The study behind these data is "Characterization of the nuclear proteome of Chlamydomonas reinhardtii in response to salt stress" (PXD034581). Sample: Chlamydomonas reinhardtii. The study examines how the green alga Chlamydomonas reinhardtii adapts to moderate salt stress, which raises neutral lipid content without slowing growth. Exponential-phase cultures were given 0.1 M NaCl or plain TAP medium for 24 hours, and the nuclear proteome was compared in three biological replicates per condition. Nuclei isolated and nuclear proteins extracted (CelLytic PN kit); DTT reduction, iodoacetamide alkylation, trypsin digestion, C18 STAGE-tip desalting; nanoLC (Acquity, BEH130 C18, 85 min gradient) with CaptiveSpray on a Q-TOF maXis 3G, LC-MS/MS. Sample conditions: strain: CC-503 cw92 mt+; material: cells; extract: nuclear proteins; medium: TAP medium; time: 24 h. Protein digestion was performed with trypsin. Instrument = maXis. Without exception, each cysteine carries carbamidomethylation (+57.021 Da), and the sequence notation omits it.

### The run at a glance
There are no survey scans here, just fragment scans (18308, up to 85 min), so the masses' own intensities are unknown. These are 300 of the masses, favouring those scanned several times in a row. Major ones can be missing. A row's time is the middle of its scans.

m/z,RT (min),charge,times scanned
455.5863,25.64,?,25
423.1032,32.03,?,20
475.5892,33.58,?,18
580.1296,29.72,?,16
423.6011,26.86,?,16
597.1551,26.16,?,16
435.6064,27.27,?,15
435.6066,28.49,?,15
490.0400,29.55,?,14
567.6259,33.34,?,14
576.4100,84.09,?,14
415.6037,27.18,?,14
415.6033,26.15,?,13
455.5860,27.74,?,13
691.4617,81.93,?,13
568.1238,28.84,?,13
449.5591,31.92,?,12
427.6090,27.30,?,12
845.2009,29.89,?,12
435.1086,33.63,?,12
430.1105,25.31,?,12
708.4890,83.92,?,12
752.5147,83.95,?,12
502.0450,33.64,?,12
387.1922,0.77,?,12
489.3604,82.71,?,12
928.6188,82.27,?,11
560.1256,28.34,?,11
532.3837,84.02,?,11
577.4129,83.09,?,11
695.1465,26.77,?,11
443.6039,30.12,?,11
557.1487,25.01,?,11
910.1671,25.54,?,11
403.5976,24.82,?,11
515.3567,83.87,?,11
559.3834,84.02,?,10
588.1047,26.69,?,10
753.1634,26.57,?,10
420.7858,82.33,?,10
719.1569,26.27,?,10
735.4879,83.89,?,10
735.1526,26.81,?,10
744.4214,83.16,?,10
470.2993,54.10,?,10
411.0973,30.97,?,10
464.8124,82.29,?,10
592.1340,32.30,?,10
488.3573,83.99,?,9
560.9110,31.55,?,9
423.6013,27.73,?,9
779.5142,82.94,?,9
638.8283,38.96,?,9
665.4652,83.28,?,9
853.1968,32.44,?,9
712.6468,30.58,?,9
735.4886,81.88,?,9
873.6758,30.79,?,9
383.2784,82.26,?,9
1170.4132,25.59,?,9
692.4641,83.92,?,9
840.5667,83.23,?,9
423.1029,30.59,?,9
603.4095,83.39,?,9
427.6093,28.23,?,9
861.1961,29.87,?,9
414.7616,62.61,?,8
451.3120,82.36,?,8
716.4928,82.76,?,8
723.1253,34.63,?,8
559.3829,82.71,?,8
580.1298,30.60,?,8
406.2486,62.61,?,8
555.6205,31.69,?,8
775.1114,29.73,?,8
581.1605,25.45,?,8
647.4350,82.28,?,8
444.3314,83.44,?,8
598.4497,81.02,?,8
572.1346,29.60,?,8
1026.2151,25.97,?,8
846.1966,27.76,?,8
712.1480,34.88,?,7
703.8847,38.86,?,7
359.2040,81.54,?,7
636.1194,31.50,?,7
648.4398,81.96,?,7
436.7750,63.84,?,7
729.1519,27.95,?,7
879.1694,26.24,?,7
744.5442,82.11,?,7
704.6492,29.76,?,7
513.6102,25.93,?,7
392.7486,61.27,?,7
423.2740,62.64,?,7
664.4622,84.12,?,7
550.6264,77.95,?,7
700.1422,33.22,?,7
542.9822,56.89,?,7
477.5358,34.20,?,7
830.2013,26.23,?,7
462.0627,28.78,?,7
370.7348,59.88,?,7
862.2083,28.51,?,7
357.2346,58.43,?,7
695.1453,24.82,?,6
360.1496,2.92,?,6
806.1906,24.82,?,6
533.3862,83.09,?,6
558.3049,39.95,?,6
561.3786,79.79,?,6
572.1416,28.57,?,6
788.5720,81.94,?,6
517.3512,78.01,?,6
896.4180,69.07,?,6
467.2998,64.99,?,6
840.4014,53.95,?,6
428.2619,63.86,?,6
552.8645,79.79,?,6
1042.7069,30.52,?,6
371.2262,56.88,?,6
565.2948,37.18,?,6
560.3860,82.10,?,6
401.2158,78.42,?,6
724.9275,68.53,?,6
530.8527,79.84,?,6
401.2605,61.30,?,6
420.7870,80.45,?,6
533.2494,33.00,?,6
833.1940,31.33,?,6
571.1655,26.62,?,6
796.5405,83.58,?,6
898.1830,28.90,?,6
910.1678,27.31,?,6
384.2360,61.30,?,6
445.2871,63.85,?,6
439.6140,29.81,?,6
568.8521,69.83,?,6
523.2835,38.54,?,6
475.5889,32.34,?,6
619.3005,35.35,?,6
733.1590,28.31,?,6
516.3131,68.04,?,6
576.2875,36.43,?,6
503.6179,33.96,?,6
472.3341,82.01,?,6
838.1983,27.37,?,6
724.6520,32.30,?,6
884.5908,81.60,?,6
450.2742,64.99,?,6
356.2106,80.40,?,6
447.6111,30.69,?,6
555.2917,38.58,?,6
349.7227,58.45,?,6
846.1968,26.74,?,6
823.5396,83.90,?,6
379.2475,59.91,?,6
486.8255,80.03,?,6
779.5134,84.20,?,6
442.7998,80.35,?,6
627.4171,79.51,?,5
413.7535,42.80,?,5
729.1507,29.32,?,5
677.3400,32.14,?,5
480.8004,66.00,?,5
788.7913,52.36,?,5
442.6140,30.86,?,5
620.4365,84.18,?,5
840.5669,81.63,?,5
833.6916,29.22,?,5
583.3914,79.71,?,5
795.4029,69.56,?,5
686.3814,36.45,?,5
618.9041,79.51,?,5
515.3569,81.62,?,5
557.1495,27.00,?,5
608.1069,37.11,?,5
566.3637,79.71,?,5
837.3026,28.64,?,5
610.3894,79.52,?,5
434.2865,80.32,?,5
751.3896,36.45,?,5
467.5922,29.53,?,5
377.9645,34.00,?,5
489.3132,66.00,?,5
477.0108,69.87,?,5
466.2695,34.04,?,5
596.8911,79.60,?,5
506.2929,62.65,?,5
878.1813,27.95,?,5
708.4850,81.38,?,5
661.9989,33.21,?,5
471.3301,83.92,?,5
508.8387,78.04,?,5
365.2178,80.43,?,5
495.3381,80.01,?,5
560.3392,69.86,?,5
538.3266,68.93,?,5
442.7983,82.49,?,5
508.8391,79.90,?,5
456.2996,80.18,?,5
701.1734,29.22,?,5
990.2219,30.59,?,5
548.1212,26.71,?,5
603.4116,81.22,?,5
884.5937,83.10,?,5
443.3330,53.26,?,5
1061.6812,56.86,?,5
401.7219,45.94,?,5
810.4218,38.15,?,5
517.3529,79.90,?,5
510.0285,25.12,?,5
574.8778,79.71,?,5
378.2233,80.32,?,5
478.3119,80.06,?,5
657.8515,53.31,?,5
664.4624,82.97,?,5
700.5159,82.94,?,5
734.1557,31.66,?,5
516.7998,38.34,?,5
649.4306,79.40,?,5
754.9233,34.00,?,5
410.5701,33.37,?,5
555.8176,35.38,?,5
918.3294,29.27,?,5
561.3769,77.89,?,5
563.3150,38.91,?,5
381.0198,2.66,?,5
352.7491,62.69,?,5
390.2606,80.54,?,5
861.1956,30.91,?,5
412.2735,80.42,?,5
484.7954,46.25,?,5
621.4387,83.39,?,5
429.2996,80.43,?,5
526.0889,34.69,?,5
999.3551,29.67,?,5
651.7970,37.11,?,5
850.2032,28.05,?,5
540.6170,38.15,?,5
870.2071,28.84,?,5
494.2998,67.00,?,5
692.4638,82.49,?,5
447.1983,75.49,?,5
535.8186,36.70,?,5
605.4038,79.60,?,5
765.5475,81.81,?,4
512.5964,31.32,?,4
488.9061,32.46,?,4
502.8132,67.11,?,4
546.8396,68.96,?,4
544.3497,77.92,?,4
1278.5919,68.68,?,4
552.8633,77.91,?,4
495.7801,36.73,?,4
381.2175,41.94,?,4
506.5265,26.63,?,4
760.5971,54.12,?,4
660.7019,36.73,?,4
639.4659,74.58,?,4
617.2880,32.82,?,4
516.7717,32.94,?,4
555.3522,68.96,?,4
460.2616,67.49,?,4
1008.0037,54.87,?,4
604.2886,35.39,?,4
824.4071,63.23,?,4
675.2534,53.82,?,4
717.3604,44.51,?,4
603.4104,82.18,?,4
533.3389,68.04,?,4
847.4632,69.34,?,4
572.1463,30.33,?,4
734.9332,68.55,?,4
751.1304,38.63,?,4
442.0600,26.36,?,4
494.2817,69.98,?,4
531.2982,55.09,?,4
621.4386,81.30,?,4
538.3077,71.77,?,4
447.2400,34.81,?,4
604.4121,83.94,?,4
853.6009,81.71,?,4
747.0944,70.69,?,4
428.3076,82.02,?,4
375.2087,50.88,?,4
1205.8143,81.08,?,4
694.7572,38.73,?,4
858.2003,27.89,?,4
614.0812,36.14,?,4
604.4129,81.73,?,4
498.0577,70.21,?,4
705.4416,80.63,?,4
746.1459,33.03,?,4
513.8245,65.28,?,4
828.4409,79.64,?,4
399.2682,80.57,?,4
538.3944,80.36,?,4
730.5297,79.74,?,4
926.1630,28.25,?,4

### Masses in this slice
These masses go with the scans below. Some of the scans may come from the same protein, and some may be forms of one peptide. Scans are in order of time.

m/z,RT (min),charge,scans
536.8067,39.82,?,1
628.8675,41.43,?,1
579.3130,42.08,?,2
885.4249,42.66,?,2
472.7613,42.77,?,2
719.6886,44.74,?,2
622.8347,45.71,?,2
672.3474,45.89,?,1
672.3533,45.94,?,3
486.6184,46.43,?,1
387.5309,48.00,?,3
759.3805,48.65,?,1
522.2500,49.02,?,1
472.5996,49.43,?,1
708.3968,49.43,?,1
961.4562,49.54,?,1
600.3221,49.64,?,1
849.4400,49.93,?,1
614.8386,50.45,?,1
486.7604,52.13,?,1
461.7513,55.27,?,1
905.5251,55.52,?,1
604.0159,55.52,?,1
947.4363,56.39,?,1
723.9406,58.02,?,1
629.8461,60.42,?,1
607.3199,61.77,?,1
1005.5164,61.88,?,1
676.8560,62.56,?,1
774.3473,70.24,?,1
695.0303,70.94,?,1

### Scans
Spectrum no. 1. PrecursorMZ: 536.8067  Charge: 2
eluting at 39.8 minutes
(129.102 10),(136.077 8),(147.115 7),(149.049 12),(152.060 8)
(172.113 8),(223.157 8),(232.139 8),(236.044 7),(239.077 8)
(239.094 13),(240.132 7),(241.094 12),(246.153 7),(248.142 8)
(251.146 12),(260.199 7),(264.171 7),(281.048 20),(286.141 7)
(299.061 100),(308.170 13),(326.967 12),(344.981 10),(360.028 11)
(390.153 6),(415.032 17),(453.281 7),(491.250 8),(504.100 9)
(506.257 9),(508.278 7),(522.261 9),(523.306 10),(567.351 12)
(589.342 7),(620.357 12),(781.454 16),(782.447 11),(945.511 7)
Proposed peptide: KYVDGIHLK
Confidence: 0.90
Runners-up: none
From: Phosphofructokinase domain-containing protein (CHLRE_06g262900v5, A8HX70)
Annotation:
mz,ion
147.12,y(1)+
260.20,y(2)+
567.35,y(5)+
781.45,y(7)+
506.26,b(4)+
129.10,y(1)-H2O+
264.17,a(2)+
136.08,immonium Y

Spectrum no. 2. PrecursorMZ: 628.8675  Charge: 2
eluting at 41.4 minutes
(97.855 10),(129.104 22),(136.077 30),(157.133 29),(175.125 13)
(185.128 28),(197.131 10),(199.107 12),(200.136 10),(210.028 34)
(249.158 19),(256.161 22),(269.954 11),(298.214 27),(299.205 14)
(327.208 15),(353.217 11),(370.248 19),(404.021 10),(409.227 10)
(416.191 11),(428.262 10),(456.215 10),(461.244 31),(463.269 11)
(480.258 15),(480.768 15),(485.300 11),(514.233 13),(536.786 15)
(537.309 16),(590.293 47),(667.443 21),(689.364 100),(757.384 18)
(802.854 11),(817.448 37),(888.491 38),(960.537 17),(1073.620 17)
Proposed peptide: ALLAAKVEAGSAR
Confidence: 0.99
Runners-up: none
From: Phosphofructokinase domain-containing protein (CHLRE_06g262900v5, A8HX70)
Annotation:
mz,ion
461.24,y(5)+
590.29,y(6)+
689.36,y(7)+
817.45,y(8)+
409.23,y(8)++
888.49,y(9)+
480.26,y(10)++
185.13,b(2)+
298.21,b(3)+
667.44,b(7)+
157.13,a(2)+
200.14,int. AK
299.21,int. AKV

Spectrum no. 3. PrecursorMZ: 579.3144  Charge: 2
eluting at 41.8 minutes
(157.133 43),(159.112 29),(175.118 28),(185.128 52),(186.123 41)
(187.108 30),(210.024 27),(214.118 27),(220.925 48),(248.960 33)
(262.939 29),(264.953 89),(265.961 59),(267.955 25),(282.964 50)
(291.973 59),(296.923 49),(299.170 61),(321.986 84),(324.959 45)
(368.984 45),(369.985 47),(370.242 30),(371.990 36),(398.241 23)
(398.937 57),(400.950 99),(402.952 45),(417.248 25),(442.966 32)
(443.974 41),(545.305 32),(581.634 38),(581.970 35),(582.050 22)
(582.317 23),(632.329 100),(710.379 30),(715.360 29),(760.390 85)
Proposed peptide: LANVQSQLER
Confidence: 0.99
Runners-up: none
From: ATP-dependent RNA helicase (CHLRE_07g314900v5, A0A2K3DIM4)
Annotation:
mz,ion
175.12,y(1)+
417.25,y(3)+
545.31,y(4)+
632.33,y(5)+
760.39,y(6)+
185.13,b(2)+
299.17,b(3)+
398.24,b(4)+
157.13,a(2)+
370.24,a(4)+

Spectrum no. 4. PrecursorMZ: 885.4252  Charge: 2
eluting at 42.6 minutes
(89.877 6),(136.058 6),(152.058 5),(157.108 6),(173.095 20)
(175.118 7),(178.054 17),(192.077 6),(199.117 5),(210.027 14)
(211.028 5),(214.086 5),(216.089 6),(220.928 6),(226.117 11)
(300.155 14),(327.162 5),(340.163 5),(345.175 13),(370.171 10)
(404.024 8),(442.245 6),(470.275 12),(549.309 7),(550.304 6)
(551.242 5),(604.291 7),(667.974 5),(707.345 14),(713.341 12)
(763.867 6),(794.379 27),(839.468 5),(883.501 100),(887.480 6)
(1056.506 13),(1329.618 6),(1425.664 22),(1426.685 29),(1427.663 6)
Proposed peptide: ATATPSGQYVSSPYGAGR
Confidence: 0.90
Runners-up: none
From: Phosphofructokinase domain-containing protein (CHLRE_06g262900v5, A8HX70)
Annotation:
mz,ion
175.12,y(1)+
707.35,y(7)+
794.38,y(8)+
1056.51,y(10)+
1425.66,y(14)+
713.34,y(14)++
763.87,y(15)++
173.10,b(2)+
345.18,b(4)+
157.11,y(1)-H2O+
226.12,b(3)-H2O+
327.16,b(4)-H2O+
370.17,int. PSGQ

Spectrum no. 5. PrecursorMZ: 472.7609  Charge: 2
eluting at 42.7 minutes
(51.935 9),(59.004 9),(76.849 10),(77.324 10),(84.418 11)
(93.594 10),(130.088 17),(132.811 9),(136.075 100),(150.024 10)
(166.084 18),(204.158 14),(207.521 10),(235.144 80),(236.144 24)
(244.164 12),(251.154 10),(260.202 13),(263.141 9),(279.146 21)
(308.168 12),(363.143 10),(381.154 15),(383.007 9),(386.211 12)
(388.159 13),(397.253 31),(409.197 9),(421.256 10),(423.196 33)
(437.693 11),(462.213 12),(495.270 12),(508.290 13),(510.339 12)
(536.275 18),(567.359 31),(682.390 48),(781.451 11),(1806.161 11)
Against scan 1, the neutral mass is about 128.09 Da lighter. Recurring here: scan 1's y(2)+, y(5)+ and y(7)+.
Proposed peptide: YVDGIHLK
Confidence: 0.99
Runners-up: none
From: Phosphofructokinase domain-containing protein (CHLRE_06g262900v5, A8HX70)
Annotation:
mz,ion
260.20,y(2)+
397.25,y(3)+
510.34,y(4)+
567.36,y(5)+
682.39,y(6)+
781.45,y(7)+
263.14,b(2)+
130.09,y(1)-NH3+
235.14,a(2)+
421.26,int. GIHL
423.20,int. DGIH
136.08,immonium Y
236.14,a(2)+ M+1

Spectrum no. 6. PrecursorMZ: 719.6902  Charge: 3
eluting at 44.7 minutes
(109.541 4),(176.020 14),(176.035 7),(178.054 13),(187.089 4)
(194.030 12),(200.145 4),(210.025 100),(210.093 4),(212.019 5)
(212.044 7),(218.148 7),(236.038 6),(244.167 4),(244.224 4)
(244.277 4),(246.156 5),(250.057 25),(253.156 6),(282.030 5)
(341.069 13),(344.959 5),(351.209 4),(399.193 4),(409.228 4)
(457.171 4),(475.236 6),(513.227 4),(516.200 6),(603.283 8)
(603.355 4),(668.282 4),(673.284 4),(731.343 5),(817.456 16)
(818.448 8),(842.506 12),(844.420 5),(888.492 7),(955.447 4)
Proposed peptide: AKQETDAQAIQELQQDNAR
Confidence: 0.60
Runners-up: none
From: Uncharacterized protein (CHLRE_03g177950v5, A0A2K3DXJ4), if the peptide is right
Annotation:
mz,ion
246.16,y(2)+
603.28,y(5)+
731.34,y(6)+
844.42,y(7)+
955.45,y(8)-H2O+

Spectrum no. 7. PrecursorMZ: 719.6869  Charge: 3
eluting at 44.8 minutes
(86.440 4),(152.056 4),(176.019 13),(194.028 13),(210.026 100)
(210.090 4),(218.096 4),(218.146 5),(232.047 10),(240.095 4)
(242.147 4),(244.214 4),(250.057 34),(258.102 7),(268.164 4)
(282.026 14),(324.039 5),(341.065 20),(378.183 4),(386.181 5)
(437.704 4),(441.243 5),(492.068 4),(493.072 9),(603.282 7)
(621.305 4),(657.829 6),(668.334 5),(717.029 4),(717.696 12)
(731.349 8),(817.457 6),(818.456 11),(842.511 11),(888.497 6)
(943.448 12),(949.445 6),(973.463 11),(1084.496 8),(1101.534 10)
Proposed peptide: AKQETDAQAIQELQQDNAR
Confidence: 0.90
Runners-up: none
From: Uncharacterized protein (CHLRE_03g177950v5, A0A2K3DXJ4)
Annotation:
mz,ion
603.28,y(5)+
731.35,y(6)+
973.46,y(8)+
1101.53,y(9)+
943.45,b(9)+
1084.50,y(9)-NH3+

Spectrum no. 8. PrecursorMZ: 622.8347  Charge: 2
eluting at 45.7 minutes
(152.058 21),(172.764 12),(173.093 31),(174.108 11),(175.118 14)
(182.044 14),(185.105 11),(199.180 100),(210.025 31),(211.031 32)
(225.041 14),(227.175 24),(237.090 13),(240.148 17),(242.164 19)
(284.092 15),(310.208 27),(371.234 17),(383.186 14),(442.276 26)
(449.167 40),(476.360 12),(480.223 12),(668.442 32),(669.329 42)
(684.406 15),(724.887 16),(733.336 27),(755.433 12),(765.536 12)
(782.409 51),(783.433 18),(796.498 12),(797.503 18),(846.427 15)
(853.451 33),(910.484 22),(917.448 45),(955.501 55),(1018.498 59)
Proposed peptide: LITAIRQPDM(+15.99)A
Confidence: 0.99
Runners-up: none
From: Phosphofructokinase domain-containing protein (CHLRE_06g262900v5, A8HX70)
Annotation:
mz,ion
237.09,y(2)+
449.17,y(4)+
733.34,y(6)+
846.43,y(7)+
917.45,y(8)+
1018.50,y(9)+
227.18,b(2)+
668.44,b(6)+
796.50,b(7)+
173.09,y(2)-CH4SO+
669.33,y(6)-CH4SO+
853.45,y(8)-CH4SO+
310.21,b(3)-H2O+
199.18,a(2)+
442.28,int. TAIR

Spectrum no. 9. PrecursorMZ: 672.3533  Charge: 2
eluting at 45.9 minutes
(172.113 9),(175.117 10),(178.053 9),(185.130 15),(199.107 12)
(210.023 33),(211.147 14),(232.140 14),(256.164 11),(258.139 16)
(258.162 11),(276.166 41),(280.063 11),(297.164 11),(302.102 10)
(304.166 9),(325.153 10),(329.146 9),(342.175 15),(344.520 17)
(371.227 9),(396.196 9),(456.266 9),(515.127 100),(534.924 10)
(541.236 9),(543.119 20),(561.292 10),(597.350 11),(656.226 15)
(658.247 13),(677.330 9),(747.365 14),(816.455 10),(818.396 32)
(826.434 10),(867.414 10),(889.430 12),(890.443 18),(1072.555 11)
Proposed peptide: LAAAQAAADAVDTR
Confidence: 0.90
Runners-up: none
From: Uncharacterized protein (CHLRE_03g177950v5, A0A2K3DXJ4)
Annotation:
mz,ion
175.12,y(1)+
276.17,y(2)+
561.29,y(5)+
747.37,y(7)+
818.40,y(8)+
889.43,y(9)+
185.13,b(2)+
256.16,b(3)+
329.15,int. AAAD
342.18,int. AAAQ

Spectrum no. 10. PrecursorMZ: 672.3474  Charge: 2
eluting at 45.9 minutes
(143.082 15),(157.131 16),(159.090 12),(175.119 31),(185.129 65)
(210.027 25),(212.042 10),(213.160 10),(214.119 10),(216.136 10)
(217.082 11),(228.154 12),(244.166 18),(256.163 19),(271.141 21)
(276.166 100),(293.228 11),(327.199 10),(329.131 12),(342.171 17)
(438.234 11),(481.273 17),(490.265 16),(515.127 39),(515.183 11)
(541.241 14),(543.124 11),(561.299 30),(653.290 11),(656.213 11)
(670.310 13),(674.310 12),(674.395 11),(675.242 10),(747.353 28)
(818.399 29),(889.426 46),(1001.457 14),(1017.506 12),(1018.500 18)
The same precursor as scan 9 and at about the same time. Shared peaks include that scan's b(2)+, b(3)+, y(1)+, y(2)+, y(5)+, y(7)+, y(8)+ and y(9)+.
Proposed peptide: LAAAQAAADAVDTR
Confidence: 0.99
Runners-up: none
From: Uncharacterized protein (CHLRE_03g177950v5, A0A2K3DXJ4)
Annotation:
mz,ion
175.12,y(1)+
276.17,y(2)+
490.27,y(4)+
561.30,y(5)+
747.35,y(7)+
818.40,y(8)+
889.43,y(9)+
1017.51,y(10)+
185.13,b(2)+
256.16,b(3)+
327.20,b(4)+
438.23,b(5)-NH3+
157.13,a(2)+
143.08,int. AA
214.12,int. AAA
217.08,int. DT
271.14,int. AAQ

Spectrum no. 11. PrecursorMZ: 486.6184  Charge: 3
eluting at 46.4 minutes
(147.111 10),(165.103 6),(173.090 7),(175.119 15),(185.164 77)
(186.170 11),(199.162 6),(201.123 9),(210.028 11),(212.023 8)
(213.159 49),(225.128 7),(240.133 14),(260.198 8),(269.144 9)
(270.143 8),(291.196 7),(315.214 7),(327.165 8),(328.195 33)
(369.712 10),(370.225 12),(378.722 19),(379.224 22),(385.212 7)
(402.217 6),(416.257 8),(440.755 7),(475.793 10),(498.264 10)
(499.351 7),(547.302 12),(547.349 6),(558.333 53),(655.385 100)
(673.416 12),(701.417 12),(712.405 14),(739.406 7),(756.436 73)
Proposed peptide: RKLMTAPLSAELK
Confidence: 0.90
Runners-up: none
From: Uncharacterized protein (CHLRE_01g040000v5, A8HMG7)
Annotation:
mz,ion
147.11,y(1)+
260.20,y(2)+
547.30,y(5)+
379.22,y(7)++
701.42,b(6)+
370.23,y(7)-H2O++
673.42,a(6)+

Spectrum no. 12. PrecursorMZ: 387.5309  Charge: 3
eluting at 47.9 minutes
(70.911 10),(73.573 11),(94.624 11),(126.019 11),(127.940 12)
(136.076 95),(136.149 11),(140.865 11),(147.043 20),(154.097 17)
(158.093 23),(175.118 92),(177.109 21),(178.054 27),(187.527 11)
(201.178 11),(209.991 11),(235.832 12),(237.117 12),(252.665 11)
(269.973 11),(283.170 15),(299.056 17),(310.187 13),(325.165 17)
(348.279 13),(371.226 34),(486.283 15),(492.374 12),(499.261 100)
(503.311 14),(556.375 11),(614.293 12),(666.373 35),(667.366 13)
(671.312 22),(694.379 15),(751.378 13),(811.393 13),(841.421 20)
Proposed peptide: YGLRGFYER
Confidence: 0.99
Runners-up: none
From: Phosphofructokinase domain-containing protein (CHLRE_06g262900v5, A8HX70)
Annotation:
mz,ion
175.12,y(1)+
614.29,y(4)+
671.31,y(5)+
499.26,y(8)++
158.09,y(1)-NH3+
136.08,immonium Y

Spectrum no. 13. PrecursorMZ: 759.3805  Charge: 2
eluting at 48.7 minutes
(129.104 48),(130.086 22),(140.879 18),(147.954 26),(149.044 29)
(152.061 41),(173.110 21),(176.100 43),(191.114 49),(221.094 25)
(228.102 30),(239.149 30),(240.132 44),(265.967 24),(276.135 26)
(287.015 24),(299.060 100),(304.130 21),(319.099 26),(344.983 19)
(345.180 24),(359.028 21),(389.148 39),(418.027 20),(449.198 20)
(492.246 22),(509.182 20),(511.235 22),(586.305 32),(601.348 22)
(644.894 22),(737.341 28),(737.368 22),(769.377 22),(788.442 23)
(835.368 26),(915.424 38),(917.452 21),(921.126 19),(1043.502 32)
Proposed peptide: AFQKQFGVTGCFK
Confidence: 0.80
Runners-up: none
From: Small ribosomal subunit protein uS17 N-terminal domain-containing protein (CHLRE_12g514500v5, A8JHC3), if the peptide is right
Annotation:
mz,ion
511.24,y(4)+
915.42,y(8)+
1043.50,y(9)+
586.31,y(10)++
129.10,y(1)-H2O+
130.09,y(1)-NH3+
191.11,a(2)+

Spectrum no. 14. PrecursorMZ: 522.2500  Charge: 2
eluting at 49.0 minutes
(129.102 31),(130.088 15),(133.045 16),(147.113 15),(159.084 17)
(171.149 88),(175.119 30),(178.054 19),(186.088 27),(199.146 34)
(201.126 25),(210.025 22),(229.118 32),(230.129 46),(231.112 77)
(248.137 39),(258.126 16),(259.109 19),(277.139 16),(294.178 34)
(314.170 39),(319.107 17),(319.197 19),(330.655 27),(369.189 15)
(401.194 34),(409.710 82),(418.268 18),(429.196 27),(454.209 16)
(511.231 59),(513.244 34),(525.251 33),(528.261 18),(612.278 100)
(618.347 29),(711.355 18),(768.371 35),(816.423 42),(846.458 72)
Proposed peptide: QFGVTGCFK
Confidence: 0.99
Runners-up: none
From: Small ribosomal subunit protein uS17 N-terminal domain-containing protein (CHLRE_12g514500v5, A8JHC3)
Annotation:
mz,ion
147.11,y(1)+
294.18,y(2)+
454.21,y(3)+
511.23,y(4)+
612.28,y(5)+
711.36,y(6)+
768.37,y(7)+
129.10,y(1)-H2O+
130.09,y(1)-NH3+
258.13,b(2)-H2O+
259.11,b(2)-NH3+
248.14,a(2)+
513.24,parent-H2O++
319.11,int. TGC

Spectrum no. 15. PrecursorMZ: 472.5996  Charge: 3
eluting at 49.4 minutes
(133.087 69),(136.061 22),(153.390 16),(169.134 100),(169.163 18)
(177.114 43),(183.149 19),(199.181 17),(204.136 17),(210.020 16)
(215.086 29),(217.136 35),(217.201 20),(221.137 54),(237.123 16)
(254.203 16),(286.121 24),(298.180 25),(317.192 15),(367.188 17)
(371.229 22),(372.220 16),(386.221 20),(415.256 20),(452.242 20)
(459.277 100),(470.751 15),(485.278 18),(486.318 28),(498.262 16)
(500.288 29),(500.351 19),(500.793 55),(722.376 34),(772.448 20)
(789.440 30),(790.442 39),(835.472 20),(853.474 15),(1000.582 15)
Proposed peptide: LMTAPLSAELKNK
Confidence: 0.60
Runners-up: none
From: Uncharacterized protein (CHLRE_01g040000v5, A8HMG7), if the peptide is right
Annotation:
mz,ion
789.44,y(7)+
500.29,y(9)++
372.22,y(3)-NH3+
386.22,y(7)-H2O++
217.14,a(2)+

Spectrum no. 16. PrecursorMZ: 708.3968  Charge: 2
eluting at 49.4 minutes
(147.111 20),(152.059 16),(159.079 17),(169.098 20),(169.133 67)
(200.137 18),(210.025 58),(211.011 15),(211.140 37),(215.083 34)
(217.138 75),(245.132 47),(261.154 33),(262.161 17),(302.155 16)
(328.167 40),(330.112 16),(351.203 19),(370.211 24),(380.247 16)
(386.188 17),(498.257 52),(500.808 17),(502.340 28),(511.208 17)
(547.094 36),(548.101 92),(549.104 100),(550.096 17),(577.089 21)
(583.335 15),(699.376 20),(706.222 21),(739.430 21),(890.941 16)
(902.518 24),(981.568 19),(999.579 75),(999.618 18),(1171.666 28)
Proposed peptide: LMTAPLSAELKNK
Confidence: 0.99
Runners-up: none
From: Uncharacterized protein (CHLRE_01g040000v5, A8HMG7)
Annotation:
mz,ion
147.11,y(1)+
261.15,y(2)+
502.34,y(4)+
902.52,y(8)+
999.58,y(9)+
1171.67,y(11)+
245.13,b(2)+
981.57,y(9)-H2O+
328.17,b(3)-H2O+
217.14,a(2)+
498.26,int. PLSAE

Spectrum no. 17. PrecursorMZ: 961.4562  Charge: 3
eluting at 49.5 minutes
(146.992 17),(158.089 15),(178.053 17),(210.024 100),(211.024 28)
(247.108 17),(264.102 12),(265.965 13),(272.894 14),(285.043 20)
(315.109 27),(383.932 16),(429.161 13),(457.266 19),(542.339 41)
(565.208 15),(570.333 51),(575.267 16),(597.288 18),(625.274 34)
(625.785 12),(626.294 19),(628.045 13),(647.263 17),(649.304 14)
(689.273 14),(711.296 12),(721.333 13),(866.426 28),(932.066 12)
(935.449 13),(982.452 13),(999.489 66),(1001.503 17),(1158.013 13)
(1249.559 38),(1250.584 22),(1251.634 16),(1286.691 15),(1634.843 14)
Proposed peptide: TRAQLPGNCPVGPDGLPGCPYNTQAGGK
Confidence: 0.60
Runners-up: none
From: FAS1 domain-containing protein (CHLRE_09g394200v5, A0A2K3DDA0), if the peptide is right
Annotation:
mz,ion
935.45,y(9)+
1249.56,y(12)+
625.27,y(12)++
570.33,b(5)+
1251.63,b(12)+
158.09,y(4)-NH3++
542.34,a(5)+

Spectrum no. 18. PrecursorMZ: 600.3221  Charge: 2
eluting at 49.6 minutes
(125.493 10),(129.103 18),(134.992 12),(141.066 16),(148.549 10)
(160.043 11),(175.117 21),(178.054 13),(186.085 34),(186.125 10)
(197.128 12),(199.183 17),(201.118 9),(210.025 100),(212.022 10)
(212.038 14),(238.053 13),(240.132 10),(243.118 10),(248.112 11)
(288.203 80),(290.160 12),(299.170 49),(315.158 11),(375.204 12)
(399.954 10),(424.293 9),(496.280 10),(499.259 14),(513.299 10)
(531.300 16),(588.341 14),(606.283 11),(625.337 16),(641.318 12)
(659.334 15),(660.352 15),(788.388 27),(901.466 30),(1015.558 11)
Proposed peptide: ANILEQGADIR
Confidence: 0.99
Runners-up: none
From: Uncharacterized protein (CHLRE_01g011250v5, A0A2K3E5I0)
Annotation:
mz,ion
175.12,y(1)+
288.20,y(2)+
659.33,y(6)+
788.39,y(7)+
901.47,y(8)+
186.09,b(2)+
299.17,b(3)+
499.26,y(9)-NH3++

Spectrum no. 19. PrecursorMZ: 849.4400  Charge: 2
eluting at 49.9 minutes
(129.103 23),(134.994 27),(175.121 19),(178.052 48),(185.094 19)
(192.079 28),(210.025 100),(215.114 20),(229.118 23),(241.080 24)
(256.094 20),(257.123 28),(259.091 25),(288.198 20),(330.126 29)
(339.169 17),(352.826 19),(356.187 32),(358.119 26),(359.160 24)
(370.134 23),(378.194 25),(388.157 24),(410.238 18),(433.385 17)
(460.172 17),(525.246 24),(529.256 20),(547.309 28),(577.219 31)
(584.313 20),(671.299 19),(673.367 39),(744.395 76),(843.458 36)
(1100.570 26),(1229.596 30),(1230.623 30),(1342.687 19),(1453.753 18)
Proposed peptide: VQQLEEQVAGAEQLR
Confidence: 0.99
Runners-up: none
From: Uncharacterized protein (CHLRE_03g177950v5, A0A2K3DXJ4)
Annotation:
mz,ion
175.12,y(1)+
288.20,y(2)+
673.37,y(6)+
744.40,y(7)+
843.46,y(8)+
1100.57,y(10)+
1229.60,y(11)+
1342.69,y(12)+
356.19,b(3)+
1453.75,y(13)-NH3+
339.17,b(3)-NH3+

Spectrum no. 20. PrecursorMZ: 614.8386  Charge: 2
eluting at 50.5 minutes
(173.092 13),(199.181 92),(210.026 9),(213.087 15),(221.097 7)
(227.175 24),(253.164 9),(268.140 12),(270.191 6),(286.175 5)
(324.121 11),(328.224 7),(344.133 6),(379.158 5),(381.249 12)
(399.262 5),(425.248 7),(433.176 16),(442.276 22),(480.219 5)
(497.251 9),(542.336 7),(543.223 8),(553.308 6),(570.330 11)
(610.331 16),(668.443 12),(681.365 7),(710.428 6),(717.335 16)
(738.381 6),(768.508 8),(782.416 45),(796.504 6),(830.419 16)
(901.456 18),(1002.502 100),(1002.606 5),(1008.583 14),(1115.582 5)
Compared with scan 8, the neutral mass is about 15.99 Da lighter. Recurring here: scan 8's b(2)+, b(6)+ and b(7)+. Shifted by that mass: scan 8's y(2)+ to 221.10, y(4)+ to 433.18, y(6)+ to 717.34, y(7)+ to 830.42, y(8)+ to 901.46.
Proposed peptide: LITAIRQPDMA
Confidence: 0.99
Runners-up: none
From: Phosphofructokinase domain-containing protein (CHLRE_06g262900v5, A8HX70)
Annotation:
mz,ion
221.10,y(2)+
433.18,y(4)+
717.34,y(6)+
830.42,y(7)+
901.46,y(8)+
1002.50,y(9)+
1115.58,y(10)+
227.18,b(2)+
328.22,b(3)+
399.26,b(4)+
668.44,b(6)+
796.50,b(7)+
1008.58,b(9)+
543.22,y(5)-H2O+
381.25,b(4)-H2O+
199.18,a(2)+
768.51,a(7)+
173.09,int. TA
213.09,int. PD
270.19,int. IR
286.18,int. ITA
442.28,int. TAIR

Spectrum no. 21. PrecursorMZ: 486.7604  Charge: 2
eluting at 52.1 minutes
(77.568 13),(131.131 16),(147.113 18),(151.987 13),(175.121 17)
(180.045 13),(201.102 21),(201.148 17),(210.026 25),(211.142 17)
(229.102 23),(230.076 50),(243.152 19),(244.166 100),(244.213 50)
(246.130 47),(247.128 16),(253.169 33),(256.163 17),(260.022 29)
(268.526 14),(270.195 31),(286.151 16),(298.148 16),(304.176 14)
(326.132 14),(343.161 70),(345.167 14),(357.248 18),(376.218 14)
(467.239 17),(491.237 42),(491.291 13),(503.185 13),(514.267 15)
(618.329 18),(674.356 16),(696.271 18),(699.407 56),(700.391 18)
Proposed peptide: CIDNLLPK
Confidence: 0.99
Runners-up: none
From: FAS1 domain-containing protein (CHLRE_09g394200v5, A0A2K3DDA0)
Annotation:
mz,ion
147.11,y(1)+
244.17,y(2)+
357.25,y(3)+
699.41,y(6)+
503.19,b(4)+
246.13,a(2)+
343.16,int. IDN

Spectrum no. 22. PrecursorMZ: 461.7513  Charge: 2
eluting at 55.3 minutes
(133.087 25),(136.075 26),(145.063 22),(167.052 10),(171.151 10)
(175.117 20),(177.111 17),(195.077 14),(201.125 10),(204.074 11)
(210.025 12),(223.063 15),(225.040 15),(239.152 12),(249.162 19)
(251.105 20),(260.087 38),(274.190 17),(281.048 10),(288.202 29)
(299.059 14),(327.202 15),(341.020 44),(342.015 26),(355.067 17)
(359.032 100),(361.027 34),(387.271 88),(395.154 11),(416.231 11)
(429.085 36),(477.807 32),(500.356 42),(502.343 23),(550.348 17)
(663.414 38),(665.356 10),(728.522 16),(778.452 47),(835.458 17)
Proposed peptide: SGDYLVRI
Confidence: 0.99
Runners-up: none
From: Uncharacterized protein (CHLRE_16g685277v5, A8JA80)
Annotation:
mz,ion
288.20,y(2)+
387.27,y(3)+
500.36,y(4)+
663.41,y(5)+
778.45,y(6)+
835.46,y(7)+
145.06,b(2)+
260.09,b(3)+
136.08,immonium Y

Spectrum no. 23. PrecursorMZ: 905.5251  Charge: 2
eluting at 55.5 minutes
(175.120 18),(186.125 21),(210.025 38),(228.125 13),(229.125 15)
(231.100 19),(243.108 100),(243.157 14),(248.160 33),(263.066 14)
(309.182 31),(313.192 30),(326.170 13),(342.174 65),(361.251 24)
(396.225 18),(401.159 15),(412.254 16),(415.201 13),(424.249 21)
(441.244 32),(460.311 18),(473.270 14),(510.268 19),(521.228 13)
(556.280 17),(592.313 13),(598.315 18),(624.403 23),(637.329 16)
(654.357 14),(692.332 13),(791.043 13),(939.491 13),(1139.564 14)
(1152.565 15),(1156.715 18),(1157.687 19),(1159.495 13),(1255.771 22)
Proposed peptide: NGAVVNVGIDPSKVVITK
Confidence: 0.99
Runners-up: none
From: Uncharacterized protein (CHLRE_01g040000v5, A8HMG7)
Annotation:
mz,ion
248.16,y(2)+
361.25,y(3)+
460.31,y(4)+
1156.72,y(11)+
1255.77,y(12)+
243.11,b(3)+
342.17,b(4)+
441.24,b(5)+
654.36,b(7)+
939.49,b(10)+
637.33,b(7)-NH3+
326.17,int. IDP
412.25,int. VVNV
624.40,int. PSKVVI

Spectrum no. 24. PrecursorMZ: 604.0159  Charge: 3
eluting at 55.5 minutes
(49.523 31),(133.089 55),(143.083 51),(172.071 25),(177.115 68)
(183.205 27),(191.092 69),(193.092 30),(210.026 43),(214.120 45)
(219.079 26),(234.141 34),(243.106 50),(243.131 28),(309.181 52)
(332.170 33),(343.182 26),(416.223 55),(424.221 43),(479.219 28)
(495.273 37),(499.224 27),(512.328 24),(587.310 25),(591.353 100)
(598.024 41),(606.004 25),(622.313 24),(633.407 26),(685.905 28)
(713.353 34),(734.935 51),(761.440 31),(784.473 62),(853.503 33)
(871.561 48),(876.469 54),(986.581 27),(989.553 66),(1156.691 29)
Proposed peptide: NGAVVNVGIDPSKVVITK
Confidence: 0.90
Runners-up: none
From: Uncharacterized protein (CHLRE_01g040000v5, A8HMG7)
Annotation:
mz,ion
871.56,y(8)+
986.58,y(9)+
1156.69,y(11)+
734.94,y(14)++
784.47,y(15)++
172.07,b(2)+
243.11,b(3)+
424.22,b(5)-NH3+
598.02,parent-H2O+++

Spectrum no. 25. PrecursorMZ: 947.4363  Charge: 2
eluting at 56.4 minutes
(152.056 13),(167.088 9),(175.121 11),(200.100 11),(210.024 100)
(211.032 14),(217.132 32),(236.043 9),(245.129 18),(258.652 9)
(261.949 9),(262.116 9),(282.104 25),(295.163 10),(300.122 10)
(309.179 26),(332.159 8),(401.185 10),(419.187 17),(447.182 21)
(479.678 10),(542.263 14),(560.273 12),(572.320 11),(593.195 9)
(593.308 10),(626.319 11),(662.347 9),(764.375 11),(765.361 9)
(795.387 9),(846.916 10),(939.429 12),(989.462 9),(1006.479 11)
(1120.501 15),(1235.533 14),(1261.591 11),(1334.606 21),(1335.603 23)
Proposed peptide: DSPFIVDNNQGGGFVGDR
Confidence: 0.99
Runners-up: none
From: Phosphofructokinase domain-containing protein (CHLRE_06g262900v5, A8HX70)
Annotation:
mz,ion
175.12,y(1)+
593.31,y(5)+
764.38,y(8)+
1006.48,y(10)+
1120.50,y(11)+
1235.53,y(12)+
1334.61,y(13)+
300.12,b(3)+
447.18,b(4)+
560.27,b(5)+
989.46,y(10)-NH3+
282.10,b(3)-H2O+
542.26,b(5)-H2O+
332.16,int. SPF
1335.60,y(13)+ M+1

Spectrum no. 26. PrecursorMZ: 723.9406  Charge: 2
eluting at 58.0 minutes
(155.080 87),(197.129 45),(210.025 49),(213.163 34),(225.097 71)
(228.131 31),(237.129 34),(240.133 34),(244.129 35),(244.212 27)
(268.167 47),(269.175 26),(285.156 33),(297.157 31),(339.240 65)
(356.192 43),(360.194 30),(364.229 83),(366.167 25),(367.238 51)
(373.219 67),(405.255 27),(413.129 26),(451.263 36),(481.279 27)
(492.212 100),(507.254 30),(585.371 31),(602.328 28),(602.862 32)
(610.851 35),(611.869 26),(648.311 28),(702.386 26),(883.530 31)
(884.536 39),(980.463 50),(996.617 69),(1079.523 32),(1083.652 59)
Proposed peptide: ILHSINALLVPTR
Confidence: 0.99
Runners-up: none
From: FAS1 domain-containing protein (CHLRE_09g394200v5, A0A2K3DDA0)
Annotation:
mz,ion
373.22,y(3)+
585.37,y(5)+
883.53,y(8)+
996.62,y(9)+
1083.65,y(10)+
610.85,y(11)++
364.23,b(3)+
451.26,b(4)+
356.19,y(3)-NH3+

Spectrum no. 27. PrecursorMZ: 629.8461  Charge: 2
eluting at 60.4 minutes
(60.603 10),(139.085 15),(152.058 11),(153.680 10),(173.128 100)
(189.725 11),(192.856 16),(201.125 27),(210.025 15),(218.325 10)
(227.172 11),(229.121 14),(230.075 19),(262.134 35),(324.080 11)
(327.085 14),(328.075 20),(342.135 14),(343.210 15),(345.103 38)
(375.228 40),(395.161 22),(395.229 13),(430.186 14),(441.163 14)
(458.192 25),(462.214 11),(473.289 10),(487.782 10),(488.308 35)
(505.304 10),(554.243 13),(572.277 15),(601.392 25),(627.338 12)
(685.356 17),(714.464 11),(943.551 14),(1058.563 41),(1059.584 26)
Proposed peptide: SIDNDILIIDK
Confidence: 0.50
Runners-up: SIDNDILLIDK, 0.50
From: Phosphofructokinase domain-containing protein (CHLRE_06g262900v5, A8HX70)
Annotation (top candidate):
mz,ion
375.23,y(3)+
488.31,y(4)+
601.39,y(5)+
714.46,y(6)+
943.55,y(8)+
1058.56,y(9)+
201.13,b(2)+
430.19,b(4)+
173.13,a(2)+
345.10,int. DND

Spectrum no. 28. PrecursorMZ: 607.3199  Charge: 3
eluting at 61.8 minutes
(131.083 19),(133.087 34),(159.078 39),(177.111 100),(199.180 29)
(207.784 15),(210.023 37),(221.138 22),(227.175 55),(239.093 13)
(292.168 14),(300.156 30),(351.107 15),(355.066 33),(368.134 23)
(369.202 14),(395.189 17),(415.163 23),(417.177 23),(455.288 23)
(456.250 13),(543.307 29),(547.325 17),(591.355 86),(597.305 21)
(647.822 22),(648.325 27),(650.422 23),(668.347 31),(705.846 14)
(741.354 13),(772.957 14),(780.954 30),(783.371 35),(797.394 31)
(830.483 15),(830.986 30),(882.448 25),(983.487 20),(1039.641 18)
Proposed peptide: LLLADPDVTVDALDHGR
Confidence: 0.99
Runners-up: none
From: histone deacetylase (CHLRE_11g469600v5, A0A2K3D892)
Annotation:
mz,ion
369.20,y(3)+
597.31,y(5)+
668.35,y(6)+
783.37,y(7)+
882.45,y(8)+
983.49,y(9)+
647.82,y(12)++
797.39,y(15)++
227.18,b(2)+
199.18,a(2)+
300.16,int. LAD
648.33,y(12)++ M+1

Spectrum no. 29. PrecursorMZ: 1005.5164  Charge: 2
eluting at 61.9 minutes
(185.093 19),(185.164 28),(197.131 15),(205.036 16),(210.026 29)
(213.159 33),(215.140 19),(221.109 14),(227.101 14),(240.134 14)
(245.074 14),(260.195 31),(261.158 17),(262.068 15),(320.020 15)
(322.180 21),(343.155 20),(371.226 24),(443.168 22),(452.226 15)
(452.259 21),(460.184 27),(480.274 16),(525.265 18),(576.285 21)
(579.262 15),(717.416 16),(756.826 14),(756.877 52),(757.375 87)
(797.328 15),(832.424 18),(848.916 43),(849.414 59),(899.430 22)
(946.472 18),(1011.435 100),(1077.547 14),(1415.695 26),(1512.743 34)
Proposed peptide: VLTPSPPGSIDDDDVLELK
Confidence: 0.90
Runners-up: none
From: Phosphofructokinase domain-containing protein (CHLRE_06g262900v5, A8HX70)
Annotation:
mz,ion
260.20,y(2)+
946.47,y(8)+
1415.70,y(13)+
1512.74,y(14)+
756.88,y(14)++
848.92,y(16)++
899.43,y(17)++
213.16,b(2)+
371.23,y(3)-H2O+
480.27,b(5)-H2O+
185.16,a(2)+
757.38,y(14)++ M+1
849.41,y(16)++ M+1

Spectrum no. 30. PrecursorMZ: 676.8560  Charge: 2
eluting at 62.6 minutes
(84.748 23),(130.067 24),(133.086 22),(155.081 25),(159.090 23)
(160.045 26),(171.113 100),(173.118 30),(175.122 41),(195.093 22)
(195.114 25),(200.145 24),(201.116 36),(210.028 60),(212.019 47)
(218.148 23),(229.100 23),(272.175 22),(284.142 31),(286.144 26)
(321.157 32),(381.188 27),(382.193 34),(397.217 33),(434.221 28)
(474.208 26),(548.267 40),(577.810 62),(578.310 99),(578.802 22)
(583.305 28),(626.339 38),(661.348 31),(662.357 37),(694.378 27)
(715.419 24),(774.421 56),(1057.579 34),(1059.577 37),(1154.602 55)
Proposed peptide: TPPPWLINMQR
Confidence: 0.99
Runners-up: none
From: PSP proline-rich domain-containing protein (CHLRE_12g514450v5, A0A2K3D3M7)
Annotation:
mz,ion
175.12,y(1)+
434.22,y(3)+
548.27,y(4)+
661.35,y(5)+
774.42,y(6)+
1057.58,y(8)+
1154.60,y(9)+
577.81,y(9)++
626.34,y(10)++
171.11,a(2)+
159.09,immonium W

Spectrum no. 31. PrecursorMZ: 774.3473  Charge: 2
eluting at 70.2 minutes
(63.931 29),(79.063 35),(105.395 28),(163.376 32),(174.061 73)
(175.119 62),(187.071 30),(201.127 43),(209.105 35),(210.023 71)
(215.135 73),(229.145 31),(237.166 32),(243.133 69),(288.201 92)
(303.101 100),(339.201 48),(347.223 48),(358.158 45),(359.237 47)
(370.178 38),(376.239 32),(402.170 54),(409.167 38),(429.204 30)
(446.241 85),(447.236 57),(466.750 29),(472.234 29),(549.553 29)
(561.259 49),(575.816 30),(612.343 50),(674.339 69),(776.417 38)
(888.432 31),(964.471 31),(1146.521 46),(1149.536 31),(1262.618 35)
Proposed peptide: (+42.01)-MEVEEDVLDAAER
Confidence: 0.99
Runners-up: none
From: histone deacetylase (CHLRE_11g469600v5, A0A2K3D892)
Annotation:
mz,ion
175.12,y(1)+
446.24,y(4)+
561.26,y(5)+
674.34,y(6)+
888.43,y(8)+
1146.52,y(10)+
174.06,b(1)+
303.10,b(2)+
402.17,b(3)+
429.20,y(4)-NH3+
358.16,int. EVE

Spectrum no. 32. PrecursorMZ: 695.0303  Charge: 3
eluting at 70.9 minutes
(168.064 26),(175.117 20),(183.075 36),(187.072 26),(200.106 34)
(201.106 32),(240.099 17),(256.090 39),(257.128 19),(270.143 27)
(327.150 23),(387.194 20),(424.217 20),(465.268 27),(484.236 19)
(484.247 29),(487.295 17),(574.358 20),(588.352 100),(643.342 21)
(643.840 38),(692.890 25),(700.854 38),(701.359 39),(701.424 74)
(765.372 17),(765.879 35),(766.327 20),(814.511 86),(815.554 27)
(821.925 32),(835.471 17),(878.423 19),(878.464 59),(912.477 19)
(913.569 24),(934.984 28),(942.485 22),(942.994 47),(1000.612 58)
Proposed peptide: AQQLLEDLQDAAVDLERR
Confidence: 0.90
Runners-up: none
From: Uncharacterized protein (CHLRE_03g177950v5, A0A2K3DXJ4)
Annotation:
mz,ion
175.12,y(1)+
465.27,y(8)++
643.34,y(11)++
700.85,y(12)++
765.37,y(13)++
821.93,y(14)++
878.46,y(15)++
942.49,y(16)++
200.11,b(2)+
912.48,y(8)-NH3+
183.08,b(2)-NH3+
424.22,b(4)-NH3+
701.36,y(12)++ M+1
942.99,y(16)++ M+1
Probable co-eluting peptide: ADSLSVLLTQAIR, 2+, precursor 693.90. Ions: y(4)+ 487.30, y(6)+ 701.42, y(7)+ 814.51, y(9)+ 1000.61

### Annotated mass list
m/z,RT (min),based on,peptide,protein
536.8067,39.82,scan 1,KYVDGIHLK,Phosphofructokinase domain-containing protein (A8HX70)
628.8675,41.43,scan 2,ALLAAKVEAGSAR,Phosphofructokinase domain-containing protein (A8HX70)
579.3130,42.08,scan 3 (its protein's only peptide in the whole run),LANVQSQLER,ATP-dependent RNA helicase (A0A2K3DIM4) (rests on one peptide)
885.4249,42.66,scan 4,ATATPSGQYVSSPYGAGR,Phosphofructokinase domain-containing protein (A8HX70)
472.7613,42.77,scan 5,YVDGIHLK,Phosphofructokinase domain-containing protein (A8HX70)
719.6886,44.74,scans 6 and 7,AKQETDAQAIQELQQDNAR,Uncharacterized protein (A0A2K3DXJ4)
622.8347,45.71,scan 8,LITAIRQPDM(+15.99)A,Phosphofructokinase domain-containing protein (A8HX70)
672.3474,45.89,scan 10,LAAAQAAADAVDTR,Uncharacterized protein (A0A2K3DXJ4)
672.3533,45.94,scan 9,LAAAQAAADAVDTR,Uncharacterized protein (A0A2K3DXJ4)
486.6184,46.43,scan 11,RKLMTAPLSAELK,Uncharacterized protein (A8HMG7)
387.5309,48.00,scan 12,YGLRGFYER,Phosphofructokinase domain-containing protein (A8HX70)
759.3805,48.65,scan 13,AFQKQFGVTGCFK (uncertain),"Small ribosomal subunit protein uS17 N-terminal domain-containing protein (A8JHC3), if the peptide is right"
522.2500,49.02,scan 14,QFGVTGCFK,Small ribosomal subunit protein uS17 N-terminal domain-containing protein (A8JHC3)
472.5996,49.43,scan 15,LMTAPLSAELKNK (uncertain),"Uncharacterized protein (A8HMG7), if the peptide is right"
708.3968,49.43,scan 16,LMTAPLSAELKNK,Uncharacterized protein (A8HMG7)
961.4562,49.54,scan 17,TRAQLPGNCPVGPDGLPGCPYNTQAGGK (uncertain),"FAS1 domain-containing protein (A0A2K3DDA0), if the peptide is right"
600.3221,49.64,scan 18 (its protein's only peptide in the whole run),ANILEQGADIR,Uncharacterized protein (A0A2K3E5I0) (rests on one peptide)
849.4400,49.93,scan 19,VQQLEEQVAGAEQLR,Uncharacterized protein (A0A2K3DXJ4)
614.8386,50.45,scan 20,LITAIRQPDMA,Phosphofructokinase domain-containing protein (A8HX70)
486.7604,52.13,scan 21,CIDNLLPK,FAS1 domain-containing protein (A0A2K3DDA0)
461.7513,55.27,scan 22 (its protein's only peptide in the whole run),SGDYLVRI,Uncharacterized protein (A8JA80) (rests on one peptide)
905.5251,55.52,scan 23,NGAVVNVGIDPSKVVITK,Uncharacterized protein (A8HMG7)
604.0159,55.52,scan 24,NGAVVNVGIDPSKVVITK,Uncharacterized protein (A8HMG7)
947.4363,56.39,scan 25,DSPFIVDNNQGGGFVGDR,Phosphofructokinase domain-containing protein (A8HX70)
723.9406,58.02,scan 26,ILHSINALLVPTR,FAS1 domain-containing protein (A0A2K3DDA0)
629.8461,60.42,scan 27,SIDNDILIIDK (I or L uncertain),Phosphofructokinase domain-containing protein (A8HX70)
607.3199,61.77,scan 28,LLLADPDVTVDALDHGR,histone deacetylase (A0A2K3D892)
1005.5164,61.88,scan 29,VLTPSPPGSIDDDDVLELK,Phosphofructokinase domain-containing protein (A8HX70)
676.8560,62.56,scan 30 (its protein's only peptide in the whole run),TPPPWLINMQR,PSP proline-rich domain-containing protein (A0A2K3D3M7) (rests on one peptide)
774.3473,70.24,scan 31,(+42.01)-MEVEEDVLDAAER,histone deacetylase (A0A2K3D892)
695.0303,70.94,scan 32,AQQLLEDLQDAAVDLERR,Uncharacterized protein (A0A2K3DXJ4)

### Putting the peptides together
- Scans 1, 2, 4, 5, 8, 12, 20, 25, 27 and 29: 9 peptides of Phosphofructokinase domain-containing protein (CHLRE_06g262900v5, A8HX70). These scans cover residues 55-91, 101-118, 214-222, 232-240, 303-313, 327-339 and 519-529 of its 529 residues.
- Scans 7, 9, 10, 19 and 32: 4 peptides of Uncharacterized protein (CHLRE_03g177950v5, A0A2K3DXJ4). These scans cover residues 208-226, 384-401, 724-737 and 991-1005 of its 2701 residues. Scan 6 may belong here too.
- Scans 11, 16, 23 and 24: 3 peptides of Uncharacterized protein (CHLRE_01g040000v5, A8HMG7). These scans cover residues 27-41 and 90-107 of its 145 residues. Scan 15 may belong here too.
- Scans 21 and 26: 2 peptides of FAS1 domain-containing protein (CHLRE_09g394200v5, A0A2K3DDA0). These scans cover residues 44-51 and 201-213 of its 1496 residues. Scan 17 may belong here too.
- Scans 28 and 31: 2 peptides of histone deacetylase (CHLRE_11g469600v5, A0A2K3D892). These scans cover residues 1-13 and 538-554 of its 883 residues.